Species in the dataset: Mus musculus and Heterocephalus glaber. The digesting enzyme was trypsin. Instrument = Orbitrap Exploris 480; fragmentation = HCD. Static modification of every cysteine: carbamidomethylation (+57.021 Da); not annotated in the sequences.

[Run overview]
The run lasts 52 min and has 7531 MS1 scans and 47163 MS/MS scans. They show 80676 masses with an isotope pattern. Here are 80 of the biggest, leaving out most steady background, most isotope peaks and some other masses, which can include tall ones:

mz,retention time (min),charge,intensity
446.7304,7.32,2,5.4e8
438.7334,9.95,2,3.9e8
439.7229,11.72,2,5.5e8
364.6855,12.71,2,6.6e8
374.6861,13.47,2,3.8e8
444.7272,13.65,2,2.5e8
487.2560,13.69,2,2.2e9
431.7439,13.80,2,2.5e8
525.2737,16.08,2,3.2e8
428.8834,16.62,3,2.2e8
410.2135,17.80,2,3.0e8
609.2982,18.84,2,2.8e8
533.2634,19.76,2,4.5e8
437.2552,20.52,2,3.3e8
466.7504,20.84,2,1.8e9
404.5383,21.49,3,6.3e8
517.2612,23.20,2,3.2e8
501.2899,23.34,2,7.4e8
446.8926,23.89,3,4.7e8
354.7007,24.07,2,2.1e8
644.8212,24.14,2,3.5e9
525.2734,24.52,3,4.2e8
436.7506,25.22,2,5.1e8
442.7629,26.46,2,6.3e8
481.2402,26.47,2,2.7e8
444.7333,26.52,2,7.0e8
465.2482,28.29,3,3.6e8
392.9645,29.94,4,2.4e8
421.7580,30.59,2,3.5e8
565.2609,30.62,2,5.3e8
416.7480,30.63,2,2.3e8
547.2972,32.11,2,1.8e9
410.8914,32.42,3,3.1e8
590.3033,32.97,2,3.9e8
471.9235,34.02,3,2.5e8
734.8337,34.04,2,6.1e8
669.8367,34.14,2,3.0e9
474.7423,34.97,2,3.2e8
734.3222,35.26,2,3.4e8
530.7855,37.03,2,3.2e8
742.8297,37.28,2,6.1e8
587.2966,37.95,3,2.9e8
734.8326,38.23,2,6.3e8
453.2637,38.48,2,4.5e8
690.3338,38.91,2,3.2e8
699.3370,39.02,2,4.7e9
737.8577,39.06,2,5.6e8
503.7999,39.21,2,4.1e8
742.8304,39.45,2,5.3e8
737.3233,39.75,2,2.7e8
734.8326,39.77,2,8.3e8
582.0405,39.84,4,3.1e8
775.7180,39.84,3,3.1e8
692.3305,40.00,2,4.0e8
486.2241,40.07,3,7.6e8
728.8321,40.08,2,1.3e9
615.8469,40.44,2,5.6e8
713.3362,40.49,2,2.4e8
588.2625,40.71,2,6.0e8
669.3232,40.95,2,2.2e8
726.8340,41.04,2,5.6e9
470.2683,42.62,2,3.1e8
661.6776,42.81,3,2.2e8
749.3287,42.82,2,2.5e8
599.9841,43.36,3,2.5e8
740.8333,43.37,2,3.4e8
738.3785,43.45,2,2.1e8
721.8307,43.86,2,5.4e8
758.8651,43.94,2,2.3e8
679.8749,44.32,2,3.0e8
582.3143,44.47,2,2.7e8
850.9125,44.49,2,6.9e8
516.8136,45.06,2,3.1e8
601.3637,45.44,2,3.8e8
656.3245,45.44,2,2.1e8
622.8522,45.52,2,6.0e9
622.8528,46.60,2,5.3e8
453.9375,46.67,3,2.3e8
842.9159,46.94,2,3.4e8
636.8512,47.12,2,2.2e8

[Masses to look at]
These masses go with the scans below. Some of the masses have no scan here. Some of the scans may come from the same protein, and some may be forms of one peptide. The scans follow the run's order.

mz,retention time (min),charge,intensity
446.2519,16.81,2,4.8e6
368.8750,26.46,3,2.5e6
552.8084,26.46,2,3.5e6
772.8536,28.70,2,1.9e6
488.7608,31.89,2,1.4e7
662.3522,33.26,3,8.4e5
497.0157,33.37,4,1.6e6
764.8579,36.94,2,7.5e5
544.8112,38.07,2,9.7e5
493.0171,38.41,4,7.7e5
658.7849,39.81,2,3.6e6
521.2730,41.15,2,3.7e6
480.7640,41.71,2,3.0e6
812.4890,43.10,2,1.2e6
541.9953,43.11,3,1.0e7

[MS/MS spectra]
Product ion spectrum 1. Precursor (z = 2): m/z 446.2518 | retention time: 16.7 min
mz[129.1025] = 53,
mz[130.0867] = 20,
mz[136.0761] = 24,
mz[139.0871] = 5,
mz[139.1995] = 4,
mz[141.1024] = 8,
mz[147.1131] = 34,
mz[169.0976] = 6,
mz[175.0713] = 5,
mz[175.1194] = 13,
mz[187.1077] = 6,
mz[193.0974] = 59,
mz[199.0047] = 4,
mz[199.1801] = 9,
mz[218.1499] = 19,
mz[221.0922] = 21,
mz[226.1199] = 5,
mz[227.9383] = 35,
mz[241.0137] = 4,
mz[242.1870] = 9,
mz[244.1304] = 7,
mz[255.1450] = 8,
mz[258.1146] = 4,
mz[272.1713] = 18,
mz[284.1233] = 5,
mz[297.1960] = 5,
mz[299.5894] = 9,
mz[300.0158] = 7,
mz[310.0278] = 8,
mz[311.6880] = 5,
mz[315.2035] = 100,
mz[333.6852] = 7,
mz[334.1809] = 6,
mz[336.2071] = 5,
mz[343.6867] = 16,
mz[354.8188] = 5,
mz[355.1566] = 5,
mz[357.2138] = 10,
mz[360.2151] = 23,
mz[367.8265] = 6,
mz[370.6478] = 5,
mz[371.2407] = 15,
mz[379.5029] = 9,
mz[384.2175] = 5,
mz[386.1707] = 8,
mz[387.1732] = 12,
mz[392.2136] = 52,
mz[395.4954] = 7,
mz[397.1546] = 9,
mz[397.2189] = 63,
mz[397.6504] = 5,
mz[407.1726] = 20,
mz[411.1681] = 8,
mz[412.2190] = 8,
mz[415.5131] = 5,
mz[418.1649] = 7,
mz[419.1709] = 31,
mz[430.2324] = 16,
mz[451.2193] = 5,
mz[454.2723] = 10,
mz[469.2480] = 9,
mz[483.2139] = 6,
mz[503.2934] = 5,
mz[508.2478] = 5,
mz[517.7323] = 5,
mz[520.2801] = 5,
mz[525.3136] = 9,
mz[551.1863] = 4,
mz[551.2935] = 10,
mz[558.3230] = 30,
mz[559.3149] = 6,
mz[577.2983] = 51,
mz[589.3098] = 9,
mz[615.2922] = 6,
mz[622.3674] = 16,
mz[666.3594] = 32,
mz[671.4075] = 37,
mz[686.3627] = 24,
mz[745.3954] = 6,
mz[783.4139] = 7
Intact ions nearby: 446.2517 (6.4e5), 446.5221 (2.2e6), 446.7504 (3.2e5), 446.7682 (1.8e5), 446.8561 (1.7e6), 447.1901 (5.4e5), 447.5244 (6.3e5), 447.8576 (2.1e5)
Top hit: GYLKDPAK
Estimated confidence: very strong, 99%
From: Long-chain-fatty-acid--CoA ligase (ACSL1, A0A0P6J4Q9, Heterocephalus glaber)
Fragment annotation: 129.1025 -> y1-H2O; 130.0867 -> y1-NH3; 136.0761 -> imm Y; 147.1131 -> y1; 193.0974 -> a2; 218.1499 -> y2; 221.0922 -> b2; 284.1233 -> int(DPA); 315.2035 -> y3; 334.1809 -> b3; 336.2071 -> y6++; 357.2138 -> int(LKD); 412.2190 -> y4-H2O; 430.2324 -> y4; 520.2801 -> int(YLKD); 558.3230 -> y5; 577.2983 -> b5; 671.4075 -> y6; 745.3954 -> b7

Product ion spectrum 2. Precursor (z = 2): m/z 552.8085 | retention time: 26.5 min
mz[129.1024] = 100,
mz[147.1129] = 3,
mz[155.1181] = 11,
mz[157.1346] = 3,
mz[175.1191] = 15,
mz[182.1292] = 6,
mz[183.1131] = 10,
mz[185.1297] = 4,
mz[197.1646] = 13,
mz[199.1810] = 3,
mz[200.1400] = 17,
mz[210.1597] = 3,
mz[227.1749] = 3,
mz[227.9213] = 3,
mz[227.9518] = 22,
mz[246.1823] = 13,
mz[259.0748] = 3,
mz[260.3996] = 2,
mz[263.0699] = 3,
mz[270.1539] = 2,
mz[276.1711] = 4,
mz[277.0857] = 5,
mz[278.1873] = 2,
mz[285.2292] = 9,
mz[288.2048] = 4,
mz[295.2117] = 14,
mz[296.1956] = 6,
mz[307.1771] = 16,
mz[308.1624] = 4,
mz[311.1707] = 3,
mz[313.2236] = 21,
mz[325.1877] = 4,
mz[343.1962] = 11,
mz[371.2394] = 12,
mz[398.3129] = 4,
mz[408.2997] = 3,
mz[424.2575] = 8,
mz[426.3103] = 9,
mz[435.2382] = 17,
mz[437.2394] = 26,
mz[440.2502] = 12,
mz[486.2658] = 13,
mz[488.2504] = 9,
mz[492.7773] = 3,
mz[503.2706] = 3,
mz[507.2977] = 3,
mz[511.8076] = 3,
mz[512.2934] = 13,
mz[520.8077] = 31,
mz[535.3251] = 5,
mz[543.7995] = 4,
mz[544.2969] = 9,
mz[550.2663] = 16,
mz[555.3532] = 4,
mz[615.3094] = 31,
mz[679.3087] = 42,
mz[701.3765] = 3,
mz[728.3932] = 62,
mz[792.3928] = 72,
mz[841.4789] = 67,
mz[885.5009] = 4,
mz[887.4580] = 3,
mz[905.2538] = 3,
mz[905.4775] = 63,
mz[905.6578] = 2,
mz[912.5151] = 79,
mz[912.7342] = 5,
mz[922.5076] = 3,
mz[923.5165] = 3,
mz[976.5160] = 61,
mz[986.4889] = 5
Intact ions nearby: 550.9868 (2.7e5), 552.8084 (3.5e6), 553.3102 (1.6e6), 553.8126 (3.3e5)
Top hit: KAILEDM(ox)IR
Estimated confidence: very strong, 99%
From: Long-chain-fatty-acid--CoA ligase (ACSL1, A0A0P6J4Q9, Heterocephalus glaber)
Fragment annotation: 175.1191 -> y1; 182.1292 -> b2-H2O; 183.1131 -> b2-NH3; 200.1400 -> b2; 285.2292 -> a3; 288.2048 -> y2; 295.2117 -> b3-H2O; 296.1956 -> b3-NH3; 313.2236 -> b3; 371.2394 -> y3-CH4SO; 398.3129 -> a4; 408.2997 -> b4-H2O; 426.3103 -> b4; 435.2382 -> y3; 486.2658 -> y4-CH4SO; 520.8077 -> precursor-CH4SO++; 543.7995 -> precursor-H2O++; 544.2969 -> precursor-NH3++; 550.2663 -> y4; 555.3532 -> b5; 615.3094 -> y5-CH4SO; 679.3087 -> y5; 728.3932 -> y6-CH4SO; 792.3928 -> y6; 841.4789 -> y7-CH4SO; 905.4775 -> y7; 912.5151 -> y8-CH4SO; 976.5160 -> y8

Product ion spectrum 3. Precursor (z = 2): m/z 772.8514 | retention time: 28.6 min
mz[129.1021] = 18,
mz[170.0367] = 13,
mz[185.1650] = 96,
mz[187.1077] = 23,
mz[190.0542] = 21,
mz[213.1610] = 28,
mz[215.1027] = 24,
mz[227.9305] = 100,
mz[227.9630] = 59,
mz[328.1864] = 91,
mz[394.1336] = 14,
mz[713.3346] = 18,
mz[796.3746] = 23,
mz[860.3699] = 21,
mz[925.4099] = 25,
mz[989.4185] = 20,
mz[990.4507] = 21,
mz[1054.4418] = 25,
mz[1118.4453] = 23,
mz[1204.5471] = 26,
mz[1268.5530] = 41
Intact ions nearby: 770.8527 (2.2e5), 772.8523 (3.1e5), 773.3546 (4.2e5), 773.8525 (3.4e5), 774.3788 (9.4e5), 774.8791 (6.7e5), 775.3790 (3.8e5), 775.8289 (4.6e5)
Top hit: LVDVEEM(ox)NYM(ox)AAK
Estimated confidence: very strong, 99%
From: Long-chain-fatty-acid--CoA ligase (ACSL1, A0A0P6J4Q9, Heterocephalus glaber)
Fragment annotation: 129.1021 -> y1-H2O; 185.1650 -> a2; 187.1077 -> int(VD-CO); 213.1610 -> b2; 215.1027 -> int(VD); 328.1864 -> b3; 713.3346 -> y6; 796.3746 -> y7-CH4SO; 860.3699 -> y7; 925.4099 -> y8-CH4SO; 989.4185 -> y8; 1118.4453 -> y9; 1268.5530 -> y11-CH4SO

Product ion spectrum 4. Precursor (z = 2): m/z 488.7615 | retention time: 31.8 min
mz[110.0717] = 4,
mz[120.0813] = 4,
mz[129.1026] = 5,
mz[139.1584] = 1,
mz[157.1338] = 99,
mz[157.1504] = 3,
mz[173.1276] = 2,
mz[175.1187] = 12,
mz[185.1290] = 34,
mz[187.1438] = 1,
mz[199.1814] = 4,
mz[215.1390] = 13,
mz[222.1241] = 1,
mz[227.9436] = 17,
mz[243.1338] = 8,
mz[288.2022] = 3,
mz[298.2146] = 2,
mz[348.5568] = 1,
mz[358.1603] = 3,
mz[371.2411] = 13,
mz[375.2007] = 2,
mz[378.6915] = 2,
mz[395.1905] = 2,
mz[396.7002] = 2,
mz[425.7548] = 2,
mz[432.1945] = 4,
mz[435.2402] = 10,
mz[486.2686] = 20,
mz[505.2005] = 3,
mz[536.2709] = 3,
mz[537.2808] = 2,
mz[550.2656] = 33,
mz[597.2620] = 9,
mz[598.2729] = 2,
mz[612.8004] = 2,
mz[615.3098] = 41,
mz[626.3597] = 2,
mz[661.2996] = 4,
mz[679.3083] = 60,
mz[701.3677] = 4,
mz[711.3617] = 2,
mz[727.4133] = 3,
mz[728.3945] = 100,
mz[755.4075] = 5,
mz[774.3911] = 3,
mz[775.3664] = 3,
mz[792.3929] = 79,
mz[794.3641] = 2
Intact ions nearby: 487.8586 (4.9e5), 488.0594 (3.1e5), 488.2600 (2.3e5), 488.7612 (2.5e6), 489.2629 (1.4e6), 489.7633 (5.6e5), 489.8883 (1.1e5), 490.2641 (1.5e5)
Compared with scan 2, the neutral mass is about 128.09 Da lighter. Recurring here: scan 2's y1, y2, y3, y4, y5 and y6. Moved by the same mass: scan 2's b3 to 185.1290 (b2 here), b4 to 298.2146 (b3 here).
Top hit: AILEDM(ox)IR
Estimated confidence: very strong, 99%
From: Long-chain-fatty-acid--CoA ligase (ACSL1, A0A0P6J4Q9, Heterocephalus glaber)
Fragment annotation: 157.1338 -> a2; 175.1187 -> y1; 185.1290 -> b2; 215.1390 -> int(LE-CO); 243.1338 -> int(LE); 288.2022 -> y2; 298.2146 -> b3; 358.1603 -> int(LED); 371.2411 -> y3-CH4SO; 396.7002 -> y6++; 435.2402 -> y3; 486.2686 -> y4-CH4SO; 505.2005 -> int(LEDM(ox)); 550.2656 -> y4; 615.3098 -> y5-CH4SO; 661.2996 -> y5-H2O; 679.3083 -> y5; 728.3945 -> y6-CH4SO; 774.3911 -> y6-H2O; 775.3664 -> y6-NH3; 792.3929 -> y6

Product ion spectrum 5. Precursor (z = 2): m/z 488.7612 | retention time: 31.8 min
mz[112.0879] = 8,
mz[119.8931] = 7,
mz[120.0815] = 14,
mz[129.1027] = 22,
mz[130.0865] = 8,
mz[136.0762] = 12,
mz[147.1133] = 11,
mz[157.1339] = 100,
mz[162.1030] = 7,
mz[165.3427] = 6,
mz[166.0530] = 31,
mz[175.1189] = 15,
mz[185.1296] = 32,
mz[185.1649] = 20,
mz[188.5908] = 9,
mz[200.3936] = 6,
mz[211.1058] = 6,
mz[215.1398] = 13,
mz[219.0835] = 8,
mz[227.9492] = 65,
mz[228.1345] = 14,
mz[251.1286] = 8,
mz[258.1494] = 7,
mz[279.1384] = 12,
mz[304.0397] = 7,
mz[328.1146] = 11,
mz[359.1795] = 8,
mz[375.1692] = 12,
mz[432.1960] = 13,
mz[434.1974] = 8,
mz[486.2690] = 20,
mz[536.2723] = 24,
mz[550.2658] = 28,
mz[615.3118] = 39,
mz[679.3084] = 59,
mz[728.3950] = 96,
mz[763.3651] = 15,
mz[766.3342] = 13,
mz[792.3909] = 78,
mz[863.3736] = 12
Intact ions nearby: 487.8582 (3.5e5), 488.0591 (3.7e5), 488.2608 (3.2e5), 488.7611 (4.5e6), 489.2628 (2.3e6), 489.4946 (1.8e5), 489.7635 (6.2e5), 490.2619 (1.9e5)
The same precursor as scan 4 and at about the same time. The peaks in common include scan 4's b2, y1, y4, y5 and y6.
Top hit: AILEDM(ox)IR
Estimated confidence: very strong, 98%
From: Long-chain-fatty-acid--CoA ligase (ACSL1, A0A0P6J4Q9, Heterocephalus glaber)
Fragment annotation: 112.0879 -> imm R-NH3; 157.1339 -> a2; 175.1189 -> y1; 185.1296 -> b2; 486.2690 -> y4-CH4SO; 550.2658 -> y4; 615.3118 -> y5-CH4SO; 679.3084 -> y5; 728.3950 -> y6-CH4SO; 792.3909 -> y6

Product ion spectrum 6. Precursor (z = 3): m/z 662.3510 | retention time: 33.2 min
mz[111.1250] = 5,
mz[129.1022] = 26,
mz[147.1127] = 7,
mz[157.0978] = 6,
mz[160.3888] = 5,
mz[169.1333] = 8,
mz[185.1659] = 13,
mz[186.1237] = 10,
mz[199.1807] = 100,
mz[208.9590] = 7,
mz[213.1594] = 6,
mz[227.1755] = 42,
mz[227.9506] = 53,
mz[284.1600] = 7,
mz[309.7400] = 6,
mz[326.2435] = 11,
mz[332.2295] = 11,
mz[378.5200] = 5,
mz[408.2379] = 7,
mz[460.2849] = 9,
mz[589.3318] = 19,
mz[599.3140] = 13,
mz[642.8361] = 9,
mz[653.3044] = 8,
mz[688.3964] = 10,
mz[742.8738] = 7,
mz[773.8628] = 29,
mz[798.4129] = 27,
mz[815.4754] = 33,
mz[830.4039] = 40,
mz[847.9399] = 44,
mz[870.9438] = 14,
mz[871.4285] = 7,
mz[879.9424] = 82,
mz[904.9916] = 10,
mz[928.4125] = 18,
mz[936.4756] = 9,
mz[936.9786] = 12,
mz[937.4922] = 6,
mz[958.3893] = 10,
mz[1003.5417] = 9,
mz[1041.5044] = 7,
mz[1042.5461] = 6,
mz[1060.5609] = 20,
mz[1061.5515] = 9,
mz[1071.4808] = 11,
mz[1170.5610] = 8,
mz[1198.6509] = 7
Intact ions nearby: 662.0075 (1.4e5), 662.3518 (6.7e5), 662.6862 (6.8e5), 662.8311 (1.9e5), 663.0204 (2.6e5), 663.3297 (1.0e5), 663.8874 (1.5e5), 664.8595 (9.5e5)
Top hit: IIVLM(ox)DSHGSDLVEQGKK
Estimated confidence: very strong, 99%
From: Long-chain-fatty-acid--CoA ligase (ACSL1, A0A0P6J4Q9, Heterocephalus glaber)
Fragment annotation: 129.1022 -> y1-H2O; 147.1127 -> y1; 185.1659 -> int(IV-CO); 186.1237 -> int(GK); 199.1807 -> a2; 213.1594 -> int(IV); 227.1755 -> b2; 326.2435 -> b3; 332.2295 -> y3; 460.2849 -> y4; 589.3318 -> y5; 599.3140 -> y11++; 642.8361 -> y12++; 688.3964 -> y6; 773.8628 -> y14++; 830.4039 -> y15++; 847.9399 -> y16-CH4SO++; 871.4285 -> y16-NH3++; 879.9424 -> y16++; 936.4756 -> y17++; 936.9786 -> y17++ isotope; 1003.5417 -> y9; 1042.5461 -> y10-H2O; 1060.5609 -> y10

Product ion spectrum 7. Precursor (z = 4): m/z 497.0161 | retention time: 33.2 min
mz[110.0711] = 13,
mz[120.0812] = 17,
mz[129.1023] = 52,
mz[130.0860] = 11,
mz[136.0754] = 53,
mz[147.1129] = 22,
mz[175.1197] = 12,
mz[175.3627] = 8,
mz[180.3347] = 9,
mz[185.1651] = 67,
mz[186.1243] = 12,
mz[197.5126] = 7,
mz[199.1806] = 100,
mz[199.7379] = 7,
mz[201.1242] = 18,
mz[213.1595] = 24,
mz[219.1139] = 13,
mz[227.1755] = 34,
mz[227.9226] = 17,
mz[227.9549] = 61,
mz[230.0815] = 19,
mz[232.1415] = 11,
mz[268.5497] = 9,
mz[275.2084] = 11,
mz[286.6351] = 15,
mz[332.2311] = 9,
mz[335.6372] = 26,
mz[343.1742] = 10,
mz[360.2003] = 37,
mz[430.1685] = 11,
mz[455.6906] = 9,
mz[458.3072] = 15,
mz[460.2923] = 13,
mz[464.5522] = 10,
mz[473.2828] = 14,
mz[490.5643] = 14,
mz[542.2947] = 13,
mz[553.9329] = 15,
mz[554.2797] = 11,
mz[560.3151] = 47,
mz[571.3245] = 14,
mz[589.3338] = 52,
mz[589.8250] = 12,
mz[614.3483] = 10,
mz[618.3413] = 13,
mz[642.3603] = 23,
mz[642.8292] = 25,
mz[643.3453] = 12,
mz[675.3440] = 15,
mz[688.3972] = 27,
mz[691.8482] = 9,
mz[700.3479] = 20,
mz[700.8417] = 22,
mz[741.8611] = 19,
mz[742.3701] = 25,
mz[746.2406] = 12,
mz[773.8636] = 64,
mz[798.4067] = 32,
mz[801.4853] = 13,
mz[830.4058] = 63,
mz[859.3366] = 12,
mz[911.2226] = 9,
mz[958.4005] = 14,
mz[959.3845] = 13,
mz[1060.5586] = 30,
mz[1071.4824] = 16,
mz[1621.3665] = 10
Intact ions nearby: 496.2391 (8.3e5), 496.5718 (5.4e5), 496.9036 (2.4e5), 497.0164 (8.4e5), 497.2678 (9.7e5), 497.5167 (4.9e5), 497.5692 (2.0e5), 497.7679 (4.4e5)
The same neutral mass as scan 6, in a different charge state and at about the same time. Recurring here: that scan's y3, y4, y5, y6, y10, y12++, y14++ and y15++.
Top hit: IIVLM(ox)DSHGSDLVEQGKK
Estimated confidence: very strong, 99%
From: Long-chain-fatty-acid--CoA ligase (ACSL1, A0A0P6J4Q9, Heterocephalus glaber)
Fragment annotation: 110.0711 -> imm H; 129.1023 -> y1-H2O; 130.0860 -> y1-NH3; 147.1129 -> y1; 199.1806 -> a2; 227.1755 -> b2; 275.2084 -> y2; 332.2311 -> y3; 460.2923 -> y4; 473.2828 -> int(IVLM(ox)); 553.9329 -> y15+++; 571.3245 -> y5-H2O; 589.3338 -> y5; 642.8292 -> y12++; 688.3972 -> y6; 700.3479 -> y13++; 741.8611 -> y14-CH4SO++; 773.8636 -> y14++; 798.4067 -> y15-CH4SO++; 801.4853 -> y7; 830.4058 -> y15++; 1060.5586 -> y10

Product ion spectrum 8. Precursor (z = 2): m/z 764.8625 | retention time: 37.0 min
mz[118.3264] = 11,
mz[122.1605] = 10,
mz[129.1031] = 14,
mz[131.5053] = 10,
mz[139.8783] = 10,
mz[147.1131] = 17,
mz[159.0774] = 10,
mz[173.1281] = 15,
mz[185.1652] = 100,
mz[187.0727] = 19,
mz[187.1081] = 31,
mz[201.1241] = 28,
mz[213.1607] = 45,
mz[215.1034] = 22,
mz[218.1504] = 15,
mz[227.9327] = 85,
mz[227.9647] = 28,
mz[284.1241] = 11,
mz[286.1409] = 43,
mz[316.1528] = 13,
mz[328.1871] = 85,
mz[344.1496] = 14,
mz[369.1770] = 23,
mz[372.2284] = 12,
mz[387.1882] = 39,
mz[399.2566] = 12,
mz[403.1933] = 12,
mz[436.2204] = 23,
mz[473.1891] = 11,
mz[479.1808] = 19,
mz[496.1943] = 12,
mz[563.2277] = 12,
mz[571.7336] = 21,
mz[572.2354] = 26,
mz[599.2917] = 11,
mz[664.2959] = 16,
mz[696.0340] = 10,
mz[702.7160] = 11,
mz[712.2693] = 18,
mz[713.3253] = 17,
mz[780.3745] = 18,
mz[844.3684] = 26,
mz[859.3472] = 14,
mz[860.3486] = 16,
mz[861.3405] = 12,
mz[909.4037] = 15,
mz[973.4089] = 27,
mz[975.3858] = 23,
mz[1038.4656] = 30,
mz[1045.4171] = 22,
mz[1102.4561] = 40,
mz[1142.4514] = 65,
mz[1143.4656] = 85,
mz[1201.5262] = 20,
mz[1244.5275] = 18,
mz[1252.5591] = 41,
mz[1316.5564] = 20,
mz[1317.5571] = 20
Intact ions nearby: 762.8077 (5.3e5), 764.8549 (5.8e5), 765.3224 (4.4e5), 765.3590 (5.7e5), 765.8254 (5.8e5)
Relative to scan 3, this peptide measures about 15.98 Da lighter. Recurring here: scan 3's b2, b3 and y6. Shifted by that mass: that scan's y9 to 1102.4561.
Top hit: LVDVEEMNYM(ox)AAK
Estimated confidence: strong, 90%
From: Long-chain-fatty-acid--CoA ligase (ACSL1, A0A0P6J4Q9, Heterocephalus glaber)
Fragment annotation: 129.1031 -> y1-H2O; 147.1131 -> y1; 185.1652 -> a2; 201.1241 -> y2-NH3; 213.1607 -> b2; 218.1504 -> y2; 328.1871 -> b3; 436.2204 -> y4; 473.1891 -> int(DVEE); 599.2917 -> y5; 713.3253 -> y6; 780.3745 -> y7-CH4SO; 844.3684 -> y7; 973.4089 -> y8; 1102.4561 -> y9; 1201.5262 -> y10; 1252.5591 -> y11-CH4SO; 1316.5564 -> y11; 1317.5571 -> y11 isotope

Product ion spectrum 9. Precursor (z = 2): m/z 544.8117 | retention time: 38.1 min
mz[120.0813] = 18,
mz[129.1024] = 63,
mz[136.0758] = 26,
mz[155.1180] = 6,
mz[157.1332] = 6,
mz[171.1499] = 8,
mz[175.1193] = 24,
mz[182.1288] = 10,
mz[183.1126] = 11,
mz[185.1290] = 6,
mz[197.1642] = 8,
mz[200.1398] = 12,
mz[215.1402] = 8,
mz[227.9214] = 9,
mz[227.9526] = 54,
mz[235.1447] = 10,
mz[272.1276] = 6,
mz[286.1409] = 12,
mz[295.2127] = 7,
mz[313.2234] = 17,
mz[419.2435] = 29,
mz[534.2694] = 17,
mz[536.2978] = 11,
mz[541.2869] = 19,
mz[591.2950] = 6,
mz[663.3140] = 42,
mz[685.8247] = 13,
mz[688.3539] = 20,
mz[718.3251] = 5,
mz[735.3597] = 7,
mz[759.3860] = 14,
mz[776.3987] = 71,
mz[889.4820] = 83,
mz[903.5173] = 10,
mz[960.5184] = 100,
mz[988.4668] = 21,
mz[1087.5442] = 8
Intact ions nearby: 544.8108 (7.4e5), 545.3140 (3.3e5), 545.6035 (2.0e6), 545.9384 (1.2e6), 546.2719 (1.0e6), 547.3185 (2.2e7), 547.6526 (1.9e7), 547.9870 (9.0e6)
Against scan 2, the neutral mass is about 15.99 Da lighter. Shared peaks include scan 2's b2, b3 and y1. Shifted by that mass: that scan's y3 to 419.2435, y4 to 534.2694, y5 to 663.3140, y6 to 776.3987, y7 to 889.4820.
Top hit: KAILEDMIR
Estimated confidence: very strong, 99%
From: Long-chain-fatty-acid--CoA ligase (ACSL1, A0A0P6J4Q9, Heterocephalus glaber)
Fragment annotation: 157.1332 -> int(AI-CO); 175.1193 -> y1; 182.1288 -> b2-H2O; 183.1126 -> b2-NH3; 185.1290 -> int(AI); 200.1398 -> b2; 295.2127 -> b3-H2O; 313.2234 -> b3; 419.2435 -> y3; 534.2694 -> y4; 536.2978 -> precursor-NH3++; 663.3140 -> y5; 776.3987 -> y6; 889.4820 -> y7; 960.5184 -> y8
Likely co-fragmented peptide: LGDVYVNDAFGTAHR (3+, m/z 545.60): 286.1409 -> b3; 541.2869 -> y5; 688.3539 -> y6; 759.3860 -> y7; 988.4668 -> y9

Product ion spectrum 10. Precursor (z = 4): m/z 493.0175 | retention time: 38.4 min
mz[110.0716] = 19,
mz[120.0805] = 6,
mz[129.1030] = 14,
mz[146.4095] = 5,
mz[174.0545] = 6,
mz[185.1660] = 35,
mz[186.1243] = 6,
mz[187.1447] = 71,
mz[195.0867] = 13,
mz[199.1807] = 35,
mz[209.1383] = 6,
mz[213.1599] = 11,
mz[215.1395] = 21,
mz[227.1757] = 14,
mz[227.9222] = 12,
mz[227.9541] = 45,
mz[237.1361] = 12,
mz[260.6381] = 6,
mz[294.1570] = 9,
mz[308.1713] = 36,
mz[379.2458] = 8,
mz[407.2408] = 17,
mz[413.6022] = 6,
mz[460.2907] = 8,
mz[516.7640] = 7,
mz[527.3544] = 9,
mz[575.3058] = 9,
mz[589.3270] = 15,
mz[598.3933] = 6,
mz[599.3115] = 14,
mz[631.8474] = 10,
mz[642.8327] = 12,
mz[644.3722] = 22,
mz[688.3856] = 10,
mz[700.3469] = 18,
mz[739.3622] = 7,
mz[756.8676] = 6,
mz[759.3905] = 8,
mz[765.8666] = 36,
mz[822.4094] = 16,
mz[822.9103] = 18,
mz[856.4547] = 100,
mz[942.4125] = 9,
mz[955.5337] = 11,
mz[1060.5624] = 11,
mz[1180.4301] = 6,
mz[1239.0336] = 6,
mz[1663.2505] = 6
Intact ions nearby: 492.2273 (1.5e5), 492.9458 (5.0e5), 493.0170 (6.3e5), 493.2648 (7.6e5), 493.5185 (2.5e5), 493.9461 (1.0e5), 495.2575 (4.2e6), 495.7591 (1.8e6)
Against scan 6, this peptide measures about 15.99 Da lighter. Recurring here: scan 6's b2, y4, y5, y10, y11++ and y12++. Moved by the same mass, divided by the ion's charge: scan 6's y14++ to 765.8666, y15++ to 822.4094.
Top hit: IIVLMDSHGSDLVEQGKK
Estimated confidence: very strong, 99%
From: Long-chain-fatty-acid--CoA ligase (ACSL1, A0A0P6J4Q9, Heterocephalus glaber)
Fragment annotation: 110.0716 -> imm H; 129.1030 -> y1-H2O; 199.1807 -> a2; 227.1757 -> b2; 460.2907 -> y4; 589.3270 -> y5; 599.3115 -> y11++; 642.8327 -> y12++; 700.3469 -> y13++; 756.8676 -> y14-H2O++; 765.8666 -> y14++; 822.4094 -> y15++; 822.9103 -> y15++ isotope; 1060.5624 -> y10

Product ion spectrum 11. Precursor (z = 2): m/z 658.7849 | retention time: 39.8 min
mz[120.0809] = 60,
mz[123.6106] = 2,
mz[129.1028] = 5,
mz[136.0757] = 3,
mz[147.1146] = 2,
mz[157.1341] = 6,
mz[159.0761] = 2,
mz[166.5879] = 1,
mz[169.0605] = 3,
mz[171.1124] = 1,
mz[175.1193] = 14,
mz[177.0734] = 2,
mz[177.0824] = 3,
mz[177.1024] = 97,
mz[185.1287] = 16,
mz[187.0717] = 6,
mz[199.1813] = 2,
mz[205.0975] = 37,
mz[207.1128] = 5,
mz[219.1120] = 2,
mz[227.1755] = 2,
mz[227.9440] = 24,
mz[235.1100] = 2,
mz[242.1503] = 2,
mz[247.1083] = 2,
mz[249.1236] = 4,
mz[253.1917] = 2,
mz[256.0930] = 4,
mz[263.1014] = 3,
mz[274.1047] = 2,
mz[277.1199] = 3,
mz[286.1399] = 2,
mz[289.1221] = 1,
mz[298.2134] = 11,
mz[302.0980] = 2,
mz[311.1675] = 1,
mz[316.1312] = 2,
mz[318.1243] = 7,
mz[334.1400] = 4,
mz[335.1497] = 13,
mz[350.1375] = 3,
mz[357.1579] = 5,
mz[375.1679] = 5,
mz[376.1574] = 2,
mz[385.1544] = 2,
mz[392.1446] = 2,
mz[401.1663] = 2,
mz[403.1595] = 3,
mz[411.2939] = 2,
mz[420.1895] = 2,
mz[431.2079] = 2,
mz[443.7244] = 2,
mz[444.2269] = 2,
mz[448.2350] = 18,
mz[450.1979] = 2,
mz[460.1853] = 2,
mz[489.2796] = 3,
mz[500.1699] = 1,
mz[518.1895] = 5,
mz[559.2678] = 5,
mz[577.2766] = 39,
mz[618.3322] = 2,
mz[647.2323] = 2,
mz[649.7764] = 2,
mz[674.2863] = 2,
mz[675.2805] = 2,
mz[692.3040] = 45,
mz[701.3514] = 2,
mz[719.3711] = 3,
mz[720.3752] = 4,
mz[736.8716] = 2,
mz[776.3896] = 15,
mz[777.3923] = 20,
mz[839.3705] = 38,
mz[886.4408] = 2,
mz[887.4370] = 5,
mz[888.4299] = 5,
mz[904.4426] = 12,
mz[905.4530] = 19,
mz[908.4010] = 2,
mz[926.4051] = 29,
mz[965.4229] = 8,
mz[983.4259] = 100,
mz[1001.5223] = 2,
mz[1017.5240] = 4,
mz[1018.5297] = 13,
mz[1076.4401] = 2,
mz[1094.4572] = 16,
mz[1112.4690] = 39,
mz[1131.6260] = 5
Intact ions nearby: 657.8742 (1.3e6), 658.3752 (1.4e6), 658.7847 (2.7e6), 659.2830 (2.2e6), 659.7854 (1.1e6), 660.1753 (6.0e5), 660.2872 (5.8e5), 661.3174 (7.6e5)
Top hit: GFEGSFDELCR
Estimated confidence: very strong, 99%
From: Long-chain-fatty-acid--CoA ligase (ACSL1, A0A0P6J4Q9, Heterocephalus glaber)
Fragment annotation: 120.0809 -> imm F; 159.0761 -> int(EG-CO); 169.0605 -> int(EG-H2O); 175.1193 -> y1; 177.1024 -> a2; 187.0717 -> int(EG); 205.0975 -> b2; 207.1128 -> int(SF-CO); 235.1100 -> int(SF); 249.1236 -> int(FE-CO); 256.0930 -> int(EGS-H2O); 263.1014 -> int(FD); 274.1047 -> int(EGS); 277.1199 -> int(FE); 316.1312 -> b3-H2O; 318.1243 -> y2-NH3; 334.1400 -> b3; 335.1497 -> y2; 350.1375 -> int(SFD); 392.1446 -> int(FDE); 420.1895 -> y6++; 431.2079 -> y3-NH3; 448.2350 -> y3; 460.1853 -> b5-H2O; 518.1895 -> int(DELC); 559.2678 -> y4-H2O; 577.2766 -> y4; 649.7764 -> precursor-H2O++; 675.2805 -> y5-NH3; 692.3040 -> y5; 839.3705 -> y6; 908.4010 -> y7-H2O; 926.4051 -> y7; 965.4229 -> y8-H2O; 983.4259 -> y8; 1094.4572 -> y9-H2O; 1112.4690 -> y9
Likely co-fragmented peptide: ALLLQGTESLNR (2+, m/z 657.87): 185.1287 -> b2; 298.2134 -> b3; 411.2939 -> b4; 489.2796 -> y4; 719.3711 -> y6; 776.3896 -> y7

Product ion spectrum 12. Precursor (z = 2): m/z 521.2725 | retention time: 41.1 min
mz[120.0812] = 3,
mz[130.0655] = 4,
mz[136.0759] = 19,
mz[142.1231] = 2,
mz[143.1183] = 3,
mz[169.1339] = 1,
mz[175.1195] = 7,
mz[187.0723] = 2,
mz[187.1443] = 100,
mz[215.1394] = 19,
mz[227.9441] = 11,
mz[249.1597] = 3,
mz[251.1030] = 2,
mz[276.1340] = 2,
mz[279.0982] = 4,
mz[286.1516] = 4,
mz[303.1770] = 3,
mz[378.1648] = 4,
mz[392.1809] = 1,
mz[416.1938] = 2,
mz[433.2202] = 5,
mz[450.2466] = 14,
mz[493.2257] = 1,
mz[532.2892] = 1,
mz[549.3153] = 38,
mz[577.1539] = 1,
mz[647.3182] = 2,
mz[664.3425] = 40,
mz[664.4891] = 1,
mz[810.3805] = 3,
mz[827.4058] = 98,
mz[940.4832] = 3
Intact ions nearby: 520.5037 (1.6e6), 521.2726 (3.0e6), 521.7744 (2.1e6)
Top hit: TLYDVFQR
Estimated confidence: very strong, 99%
From: Long-chain-fatty-acid--CoA ligase (ACSL1, A0A0P6J4Q9, Heterocephalus glaber)
Fragment annotation: 120.0812 -> imm F; 136.0759 -> imm Y; 175.1195 -> y1; 187.1443 -> a2; 215.1394 -> b2; 251.1030 -> int(YD-CO); 276.1340 -> int(FQ); 279.0982 -> int(YD); 286.1516 -> y2-NH3; 303.1770 -> y2; 378.1648 -> int(YDV); 392.1809 -> int(LYD); 433.2202 -> y3-NH3; 450.2466 -> y3; 493.2257 -> b4; 532.2892 -> y4-NH3; 549.3153 -> y4; 647.3182 -> y5-NH3; 664.3425 -> y5; 810.3805 -> y6-NH3; 827.4058 -> y6; 940.4832 -> y7

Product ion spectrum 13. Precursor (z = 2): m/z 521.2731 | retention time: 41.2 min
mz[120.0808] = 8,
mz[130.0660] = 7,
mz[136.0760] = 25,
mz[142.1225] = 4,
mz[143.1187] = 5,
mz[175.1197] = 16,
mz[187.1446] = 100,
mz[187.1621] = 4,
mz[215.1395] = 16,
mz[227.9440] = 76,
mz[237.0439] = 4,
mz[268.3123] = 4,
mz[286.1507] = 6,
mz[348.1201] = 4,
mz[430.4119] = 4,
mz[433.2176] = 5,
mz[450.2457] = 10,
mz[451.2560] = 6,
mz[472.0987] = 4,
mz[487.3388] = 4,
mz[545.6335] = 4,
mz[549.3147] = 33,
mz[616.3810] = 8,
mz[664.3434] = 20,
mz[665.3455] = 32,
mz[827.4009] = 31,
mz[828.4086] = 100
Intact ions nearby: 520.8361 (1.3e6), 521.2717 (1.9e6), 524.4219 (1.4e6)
Same precursor as scan 12 and at about the same time. Recurring here: scan 12's b2, y1, y3, y4, y5 and y6.
Top hit: TLYDVFQR
Estimated confidence: very strong, 99%
From: Long-chain-fatty-acid--CoA ligase (ACSL1, A0A0P6J4Q9, Heterocephalus glaber)
Fragment annotation: 120.0808 -> imm F; 136.0760 -> imm Y; 175.1197 -> y1; 187.1446 -> a2; 215.1395 -> b2; 286.1507 -> y2-NH3; 433.2176 -> y3-NH3; 450.2457 -> y3; 549.3147 -> y4; 664.3434 -> y5; 827.4009 -> y6

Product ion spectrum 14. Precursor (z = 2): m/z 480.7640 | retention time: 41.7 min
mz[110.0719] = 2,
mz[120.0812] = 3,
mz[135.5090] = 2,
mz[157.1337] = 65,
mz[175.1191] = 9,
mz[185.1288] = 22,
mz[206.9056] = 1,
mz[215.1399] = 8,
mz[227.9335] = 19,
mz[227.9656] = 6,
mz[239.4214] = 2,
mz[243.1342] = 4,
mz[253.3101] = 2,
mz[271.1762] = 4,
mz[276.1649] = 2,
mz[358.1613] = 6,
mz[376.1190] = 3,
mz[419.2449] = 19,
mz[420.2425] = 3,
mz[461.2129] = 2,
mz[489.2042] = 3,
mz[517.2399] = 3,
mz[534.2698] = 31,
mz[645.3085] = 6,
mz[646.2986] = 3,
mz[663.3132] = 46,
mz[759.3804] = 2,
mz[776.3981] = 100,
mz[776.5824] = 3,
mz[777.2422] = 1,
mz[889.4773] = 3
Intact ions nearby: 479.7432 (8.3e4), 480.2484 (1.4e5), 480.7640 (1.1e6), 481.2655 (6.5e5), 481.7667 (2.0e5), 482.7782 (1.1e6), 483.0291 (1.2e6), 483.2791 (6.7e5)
Relative to scan 5, the neutral mass is about 15.99 Da lighter. Shared peaks include scan 5's b2 and y1. Shifted by that mass: scan 5's y4 to 534.2698, y5 to 663.3132, y6 to 776.3981.
Top hit: AILEDMIR
Estimated confidence: very strong, 99%
From: Long-chain-fatty-acid--CoA ligase (ACSL1, A0A0P6J4Q9, Heterocephalus glaber)
Fragment annotation: 157.1337 -> a2; 175.1191 -> y1; 185.1288 -> b2; 215.1399 -> int(LE-CO); 243.1342 -> int(LE); 271.1762 -> y2-NH3; 358.1613 -> int(LED); 376.1190 -> int(EDM); 419.2449 -> y3; 489.2042 -> int(LEDM); 517.2399 -> y4-NH3; 534.2698 -> y4; 645.3085 -> y5-H2O; 663.3132 -> y5; 776.3981 -> y6; 889.4773 -> y7

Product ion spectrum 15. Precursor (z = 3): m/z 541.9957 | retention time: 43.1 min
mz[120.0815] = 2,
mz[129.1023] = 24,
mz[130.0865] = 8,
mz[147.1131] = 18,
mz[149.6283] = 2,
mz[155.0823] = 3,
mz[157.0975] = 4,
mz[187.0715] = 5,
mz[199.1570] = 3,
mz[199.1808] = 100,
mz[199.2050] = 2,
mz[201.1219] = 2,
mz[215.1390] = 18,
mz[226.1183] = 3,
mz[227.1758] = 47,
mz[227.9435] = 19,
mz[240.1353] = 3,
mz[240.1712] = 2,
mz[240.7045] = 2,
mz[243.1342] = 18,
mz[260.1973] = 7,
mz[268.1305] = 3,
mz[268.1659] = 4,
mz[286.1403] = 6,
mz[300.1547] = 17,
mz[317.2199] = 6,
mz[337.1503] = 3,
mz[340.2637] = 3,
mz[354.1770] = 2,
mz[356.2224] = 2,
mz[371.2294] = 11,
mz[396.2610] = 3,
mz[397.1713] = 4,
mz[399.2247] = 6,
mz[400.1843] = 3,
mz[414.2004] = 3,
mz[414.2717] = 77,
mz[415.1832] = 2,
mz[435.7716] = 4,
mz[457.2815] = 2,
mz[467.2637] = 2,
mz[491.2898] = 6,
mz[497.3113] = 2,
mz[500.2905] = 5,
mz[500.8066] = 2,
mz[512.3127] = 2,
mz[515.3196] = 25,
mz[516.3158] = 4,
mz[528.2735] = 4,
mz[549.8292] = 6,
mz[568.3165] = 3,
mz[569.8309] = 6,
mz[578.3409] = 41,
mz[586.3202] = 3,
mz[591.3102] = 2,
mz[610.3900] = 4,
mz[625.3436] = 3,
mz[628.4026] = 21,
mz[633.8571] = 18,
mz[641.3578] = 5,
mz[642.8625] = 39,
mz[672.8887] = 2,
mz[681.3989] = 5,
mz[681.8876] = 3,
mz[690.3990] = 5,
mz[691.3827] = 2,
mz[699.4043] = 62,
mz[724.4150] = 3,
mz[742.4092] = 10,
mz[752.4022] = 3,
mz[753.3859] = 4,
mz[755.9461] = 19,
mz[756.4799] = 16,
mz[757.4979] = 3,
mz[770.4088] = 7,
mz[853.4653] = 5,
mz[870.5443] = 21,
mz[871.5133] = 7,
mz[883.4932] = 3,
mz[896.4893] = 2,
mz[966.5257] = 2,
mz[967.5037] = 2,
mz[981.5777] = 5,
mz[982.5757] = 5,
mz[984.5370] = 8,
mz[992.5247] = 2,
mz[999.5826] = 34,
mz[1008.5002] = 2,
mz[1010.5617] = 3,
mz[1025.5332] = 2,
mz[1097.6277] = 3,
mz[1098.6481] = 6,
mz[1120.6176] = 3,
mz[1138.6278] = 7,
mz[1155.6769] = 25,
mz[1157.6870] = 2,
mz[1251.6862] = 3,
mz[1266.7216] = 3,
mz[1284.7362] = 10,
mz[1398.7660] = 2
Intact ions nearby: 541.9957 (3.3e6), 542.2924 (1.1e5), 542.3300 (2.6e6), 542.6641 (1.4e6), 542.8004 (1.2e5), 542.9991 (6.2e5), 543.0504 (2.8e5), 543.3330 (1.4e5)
Top hit: ILLEGVENKLTPGLK
Estimated confidence: very strong, 99%
From: Long-chain-fatty-acid--CoA ligase (ACSL1, A0A0P6J4Q9, Heterocephalus glaber)
Fragment annotation: 129.1023 -> y1-H2O; 130.0865 -> y1-NH3; 147.1131 -> y1; 155.0823 -> int(PG); 157.0975 -> int(GV); 187.0715 -> int(EG); 199.1808 -> a2; 215.1390 -> int(LT); 227.1758 -> b2; 243.1342 -> int(LE); 260.1973 -> y2; 268.1305 -> int(EGV-H2O); 268.1659 -> int(PGL); 286.1403 -> int(EGV); 300.1547 -> int(LEG); 317.2199 -> y3; 340.2637 -> b3; 396.2610 -> y4-H2O; 399.2247 -> int(LEGV); 400.1843 -> int(GVEN); 414.2717 -> y4; 415.1832 -> int(EGVE); 435.7716 -> y8++; 491.2898 -> y9-H2O++; 497.3113 -> y5-H2O; 500.2905 -> y9++; 515.3196 -> y5; 549.8292 -> y10++; 569.8309 -> y11-NH3++; 578.3409 -> y11++; 610.3900 -> y6-H2O; 628.4026 -> y6; 633.8571 -> y12-H2O++; 642.8625 -> y12++; 690.3990 -> y13-H2O++; 699.4043 -> y13++; 755.9461 -> y14++; 870.5443 -> y8; 981.5777 -> y9-H2O; 982.5757 -> y9-H2O isotope; 999.5826 -> y9; 1098.6481 -> y10; 1155.6769 -> y11; 1266.7216 -> y12-H2O

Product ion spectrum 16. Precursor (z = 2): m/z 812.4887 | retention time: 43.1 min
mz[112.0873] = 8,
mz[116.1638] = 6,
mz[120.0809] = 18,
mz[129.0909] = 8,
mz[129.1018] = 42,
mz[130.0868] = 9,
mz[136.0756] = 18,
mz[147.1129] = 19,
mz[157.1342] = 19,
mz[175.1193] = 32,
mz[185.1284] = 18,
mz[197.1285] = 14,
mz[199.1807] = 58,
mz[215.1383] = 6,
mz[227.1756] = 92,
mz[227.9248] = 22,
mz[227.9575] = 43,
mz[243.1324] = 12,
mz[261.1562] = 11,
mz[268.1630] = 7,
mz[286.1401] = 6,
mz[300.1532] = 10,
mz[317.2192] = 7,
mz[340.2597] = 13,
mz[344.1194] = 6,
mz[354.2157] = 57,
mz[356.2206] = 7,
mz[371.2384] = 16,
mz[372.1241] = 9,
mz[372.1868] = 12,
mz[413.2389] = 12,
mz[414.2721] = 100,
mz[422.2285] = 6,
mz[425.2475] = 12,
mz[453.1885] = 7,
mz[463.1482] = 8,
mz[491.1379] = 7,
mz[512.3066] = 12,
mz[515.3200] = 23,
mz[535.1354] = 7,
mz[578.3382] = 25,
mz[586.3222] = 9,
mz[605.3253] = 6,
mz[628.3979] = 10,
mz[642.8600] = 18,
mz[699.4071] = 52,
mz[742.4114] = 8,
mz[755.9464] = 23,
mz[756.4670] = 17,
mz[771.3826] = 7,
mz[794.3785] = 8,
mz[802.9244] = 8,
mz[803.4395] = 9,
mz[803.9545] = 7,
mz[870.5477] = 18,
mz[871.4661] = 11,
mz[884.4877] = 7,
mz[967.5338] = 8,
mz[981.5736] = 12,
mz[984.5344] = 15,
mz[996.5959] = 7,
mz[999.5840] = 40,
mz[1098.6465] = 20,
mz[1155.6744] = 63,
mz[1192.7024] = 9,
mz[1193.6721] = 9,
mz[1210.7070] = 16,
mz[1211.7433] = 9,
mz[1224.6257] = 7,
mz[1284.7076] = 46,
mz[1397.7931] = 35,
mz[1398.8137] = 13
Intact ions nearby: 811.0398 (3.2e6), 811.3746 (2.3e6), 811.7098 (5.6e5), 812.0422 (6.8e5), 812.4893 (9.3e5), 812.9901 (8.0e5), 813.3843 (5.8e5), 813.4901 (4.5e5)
The same neutral mass as scan 15, in a different charge state and at about the same time. The peaks in common include that scan's y8, y9, y10, y11, y11++, y12++, y13++ and y14++.
Top hit: ILLEGVENKLTPGLK
Estimated confidence: very strong, 99%
From: Long-chain-fatty-acid--CoA ligase (ACSL1, A0A0P6J4Q9, Heterocephalus glaber)
Fragment annotation: 129.1018 -> y1-H2O; 130.0868 -> y1-NH3; 147.1129 -> y1; 197.1285 -> int(LT-H2O); 199.1807 -> a2; 215.1383 -> int(LT); 227.1756 -> b2; 243.1324 -> int(LE); 286.1401 -> int(EGV); 300.1532 -> int(LEG); 317.2192 -> y3; 340.2597 -> b3; 356.2206 -> int(LLE); 372.1868 -> int(ENK); 413.2389 -> int(LLEG); 414.2721 -> y4; 515.3200 -> y5; 578.3382 -> y11++; 628.3979 -> y6; 642.8600 -> y12++; 699.4071 -> y13++; 755.9464 -> y14++; 870.5477 -> y8; 981.5736 -> y9-H2O; 999.5840 -> y9; 1098.6465 -> y10; 1155.6744 -> y11; 1192.7024 -> b11-H2O; 1193.6721 -> b11-NH3; 1210.7070 -> b11; 1284.7076 -> y12; 1397.7931 -> y13

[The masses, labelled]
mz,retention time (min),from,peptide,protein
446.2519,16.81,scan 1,GYLKDPAK,ACSL1
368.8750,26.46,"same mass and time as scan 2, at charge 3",KAILEDM(ox)IR,ACSL1
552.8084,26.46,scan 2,KAILEDM(ox)IR,ACSL1
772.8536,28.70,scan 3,LVDVEEM(ox)NYM(ox)AAK,ACSL1
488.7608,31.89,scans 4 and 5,AILEDM(ox)IR,ACSL1
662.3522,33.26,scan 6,IIVLM(ox)DSHGSDLVEQGKK,ACSL1
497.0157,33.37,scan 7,IIVLM(ox)DSHGSDLVEQGKK,ACSL1
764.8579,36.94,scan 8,LVDVEEMNYM(ox)AAK,ACSL1
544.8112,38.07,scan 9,KAILEDMIR,ACSL1
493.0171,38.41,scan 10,IIVLMDSHGSDLVEQGKK,ACSL1
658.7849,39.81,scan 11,GFEGSFDELCR,ACSL1
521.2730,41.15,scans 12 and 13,TLYDVFQR,ACSL1
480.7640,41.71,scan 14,AILEDMIR,ACSL1
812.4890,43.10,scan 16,ILLEGVENKLTPGLK,ACSL1
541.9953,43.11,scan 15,ILLEGVENKLTPGLK,ACSL1

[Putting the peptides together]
- Scans 1, 2, 3, 4, 5, 6, 7, 8, 9, 10, 11, 12, 13, 14, 15 and 16: 8 peptides of Long-chain-fatty-acid--CoA ligase (ACSL1, A0A0P6J4Q9, Heterocephalus glaber). These scans cover residues 91-98, 208-240, 491-503, 518-525, 616-626 and 632-640 of its 698 residues.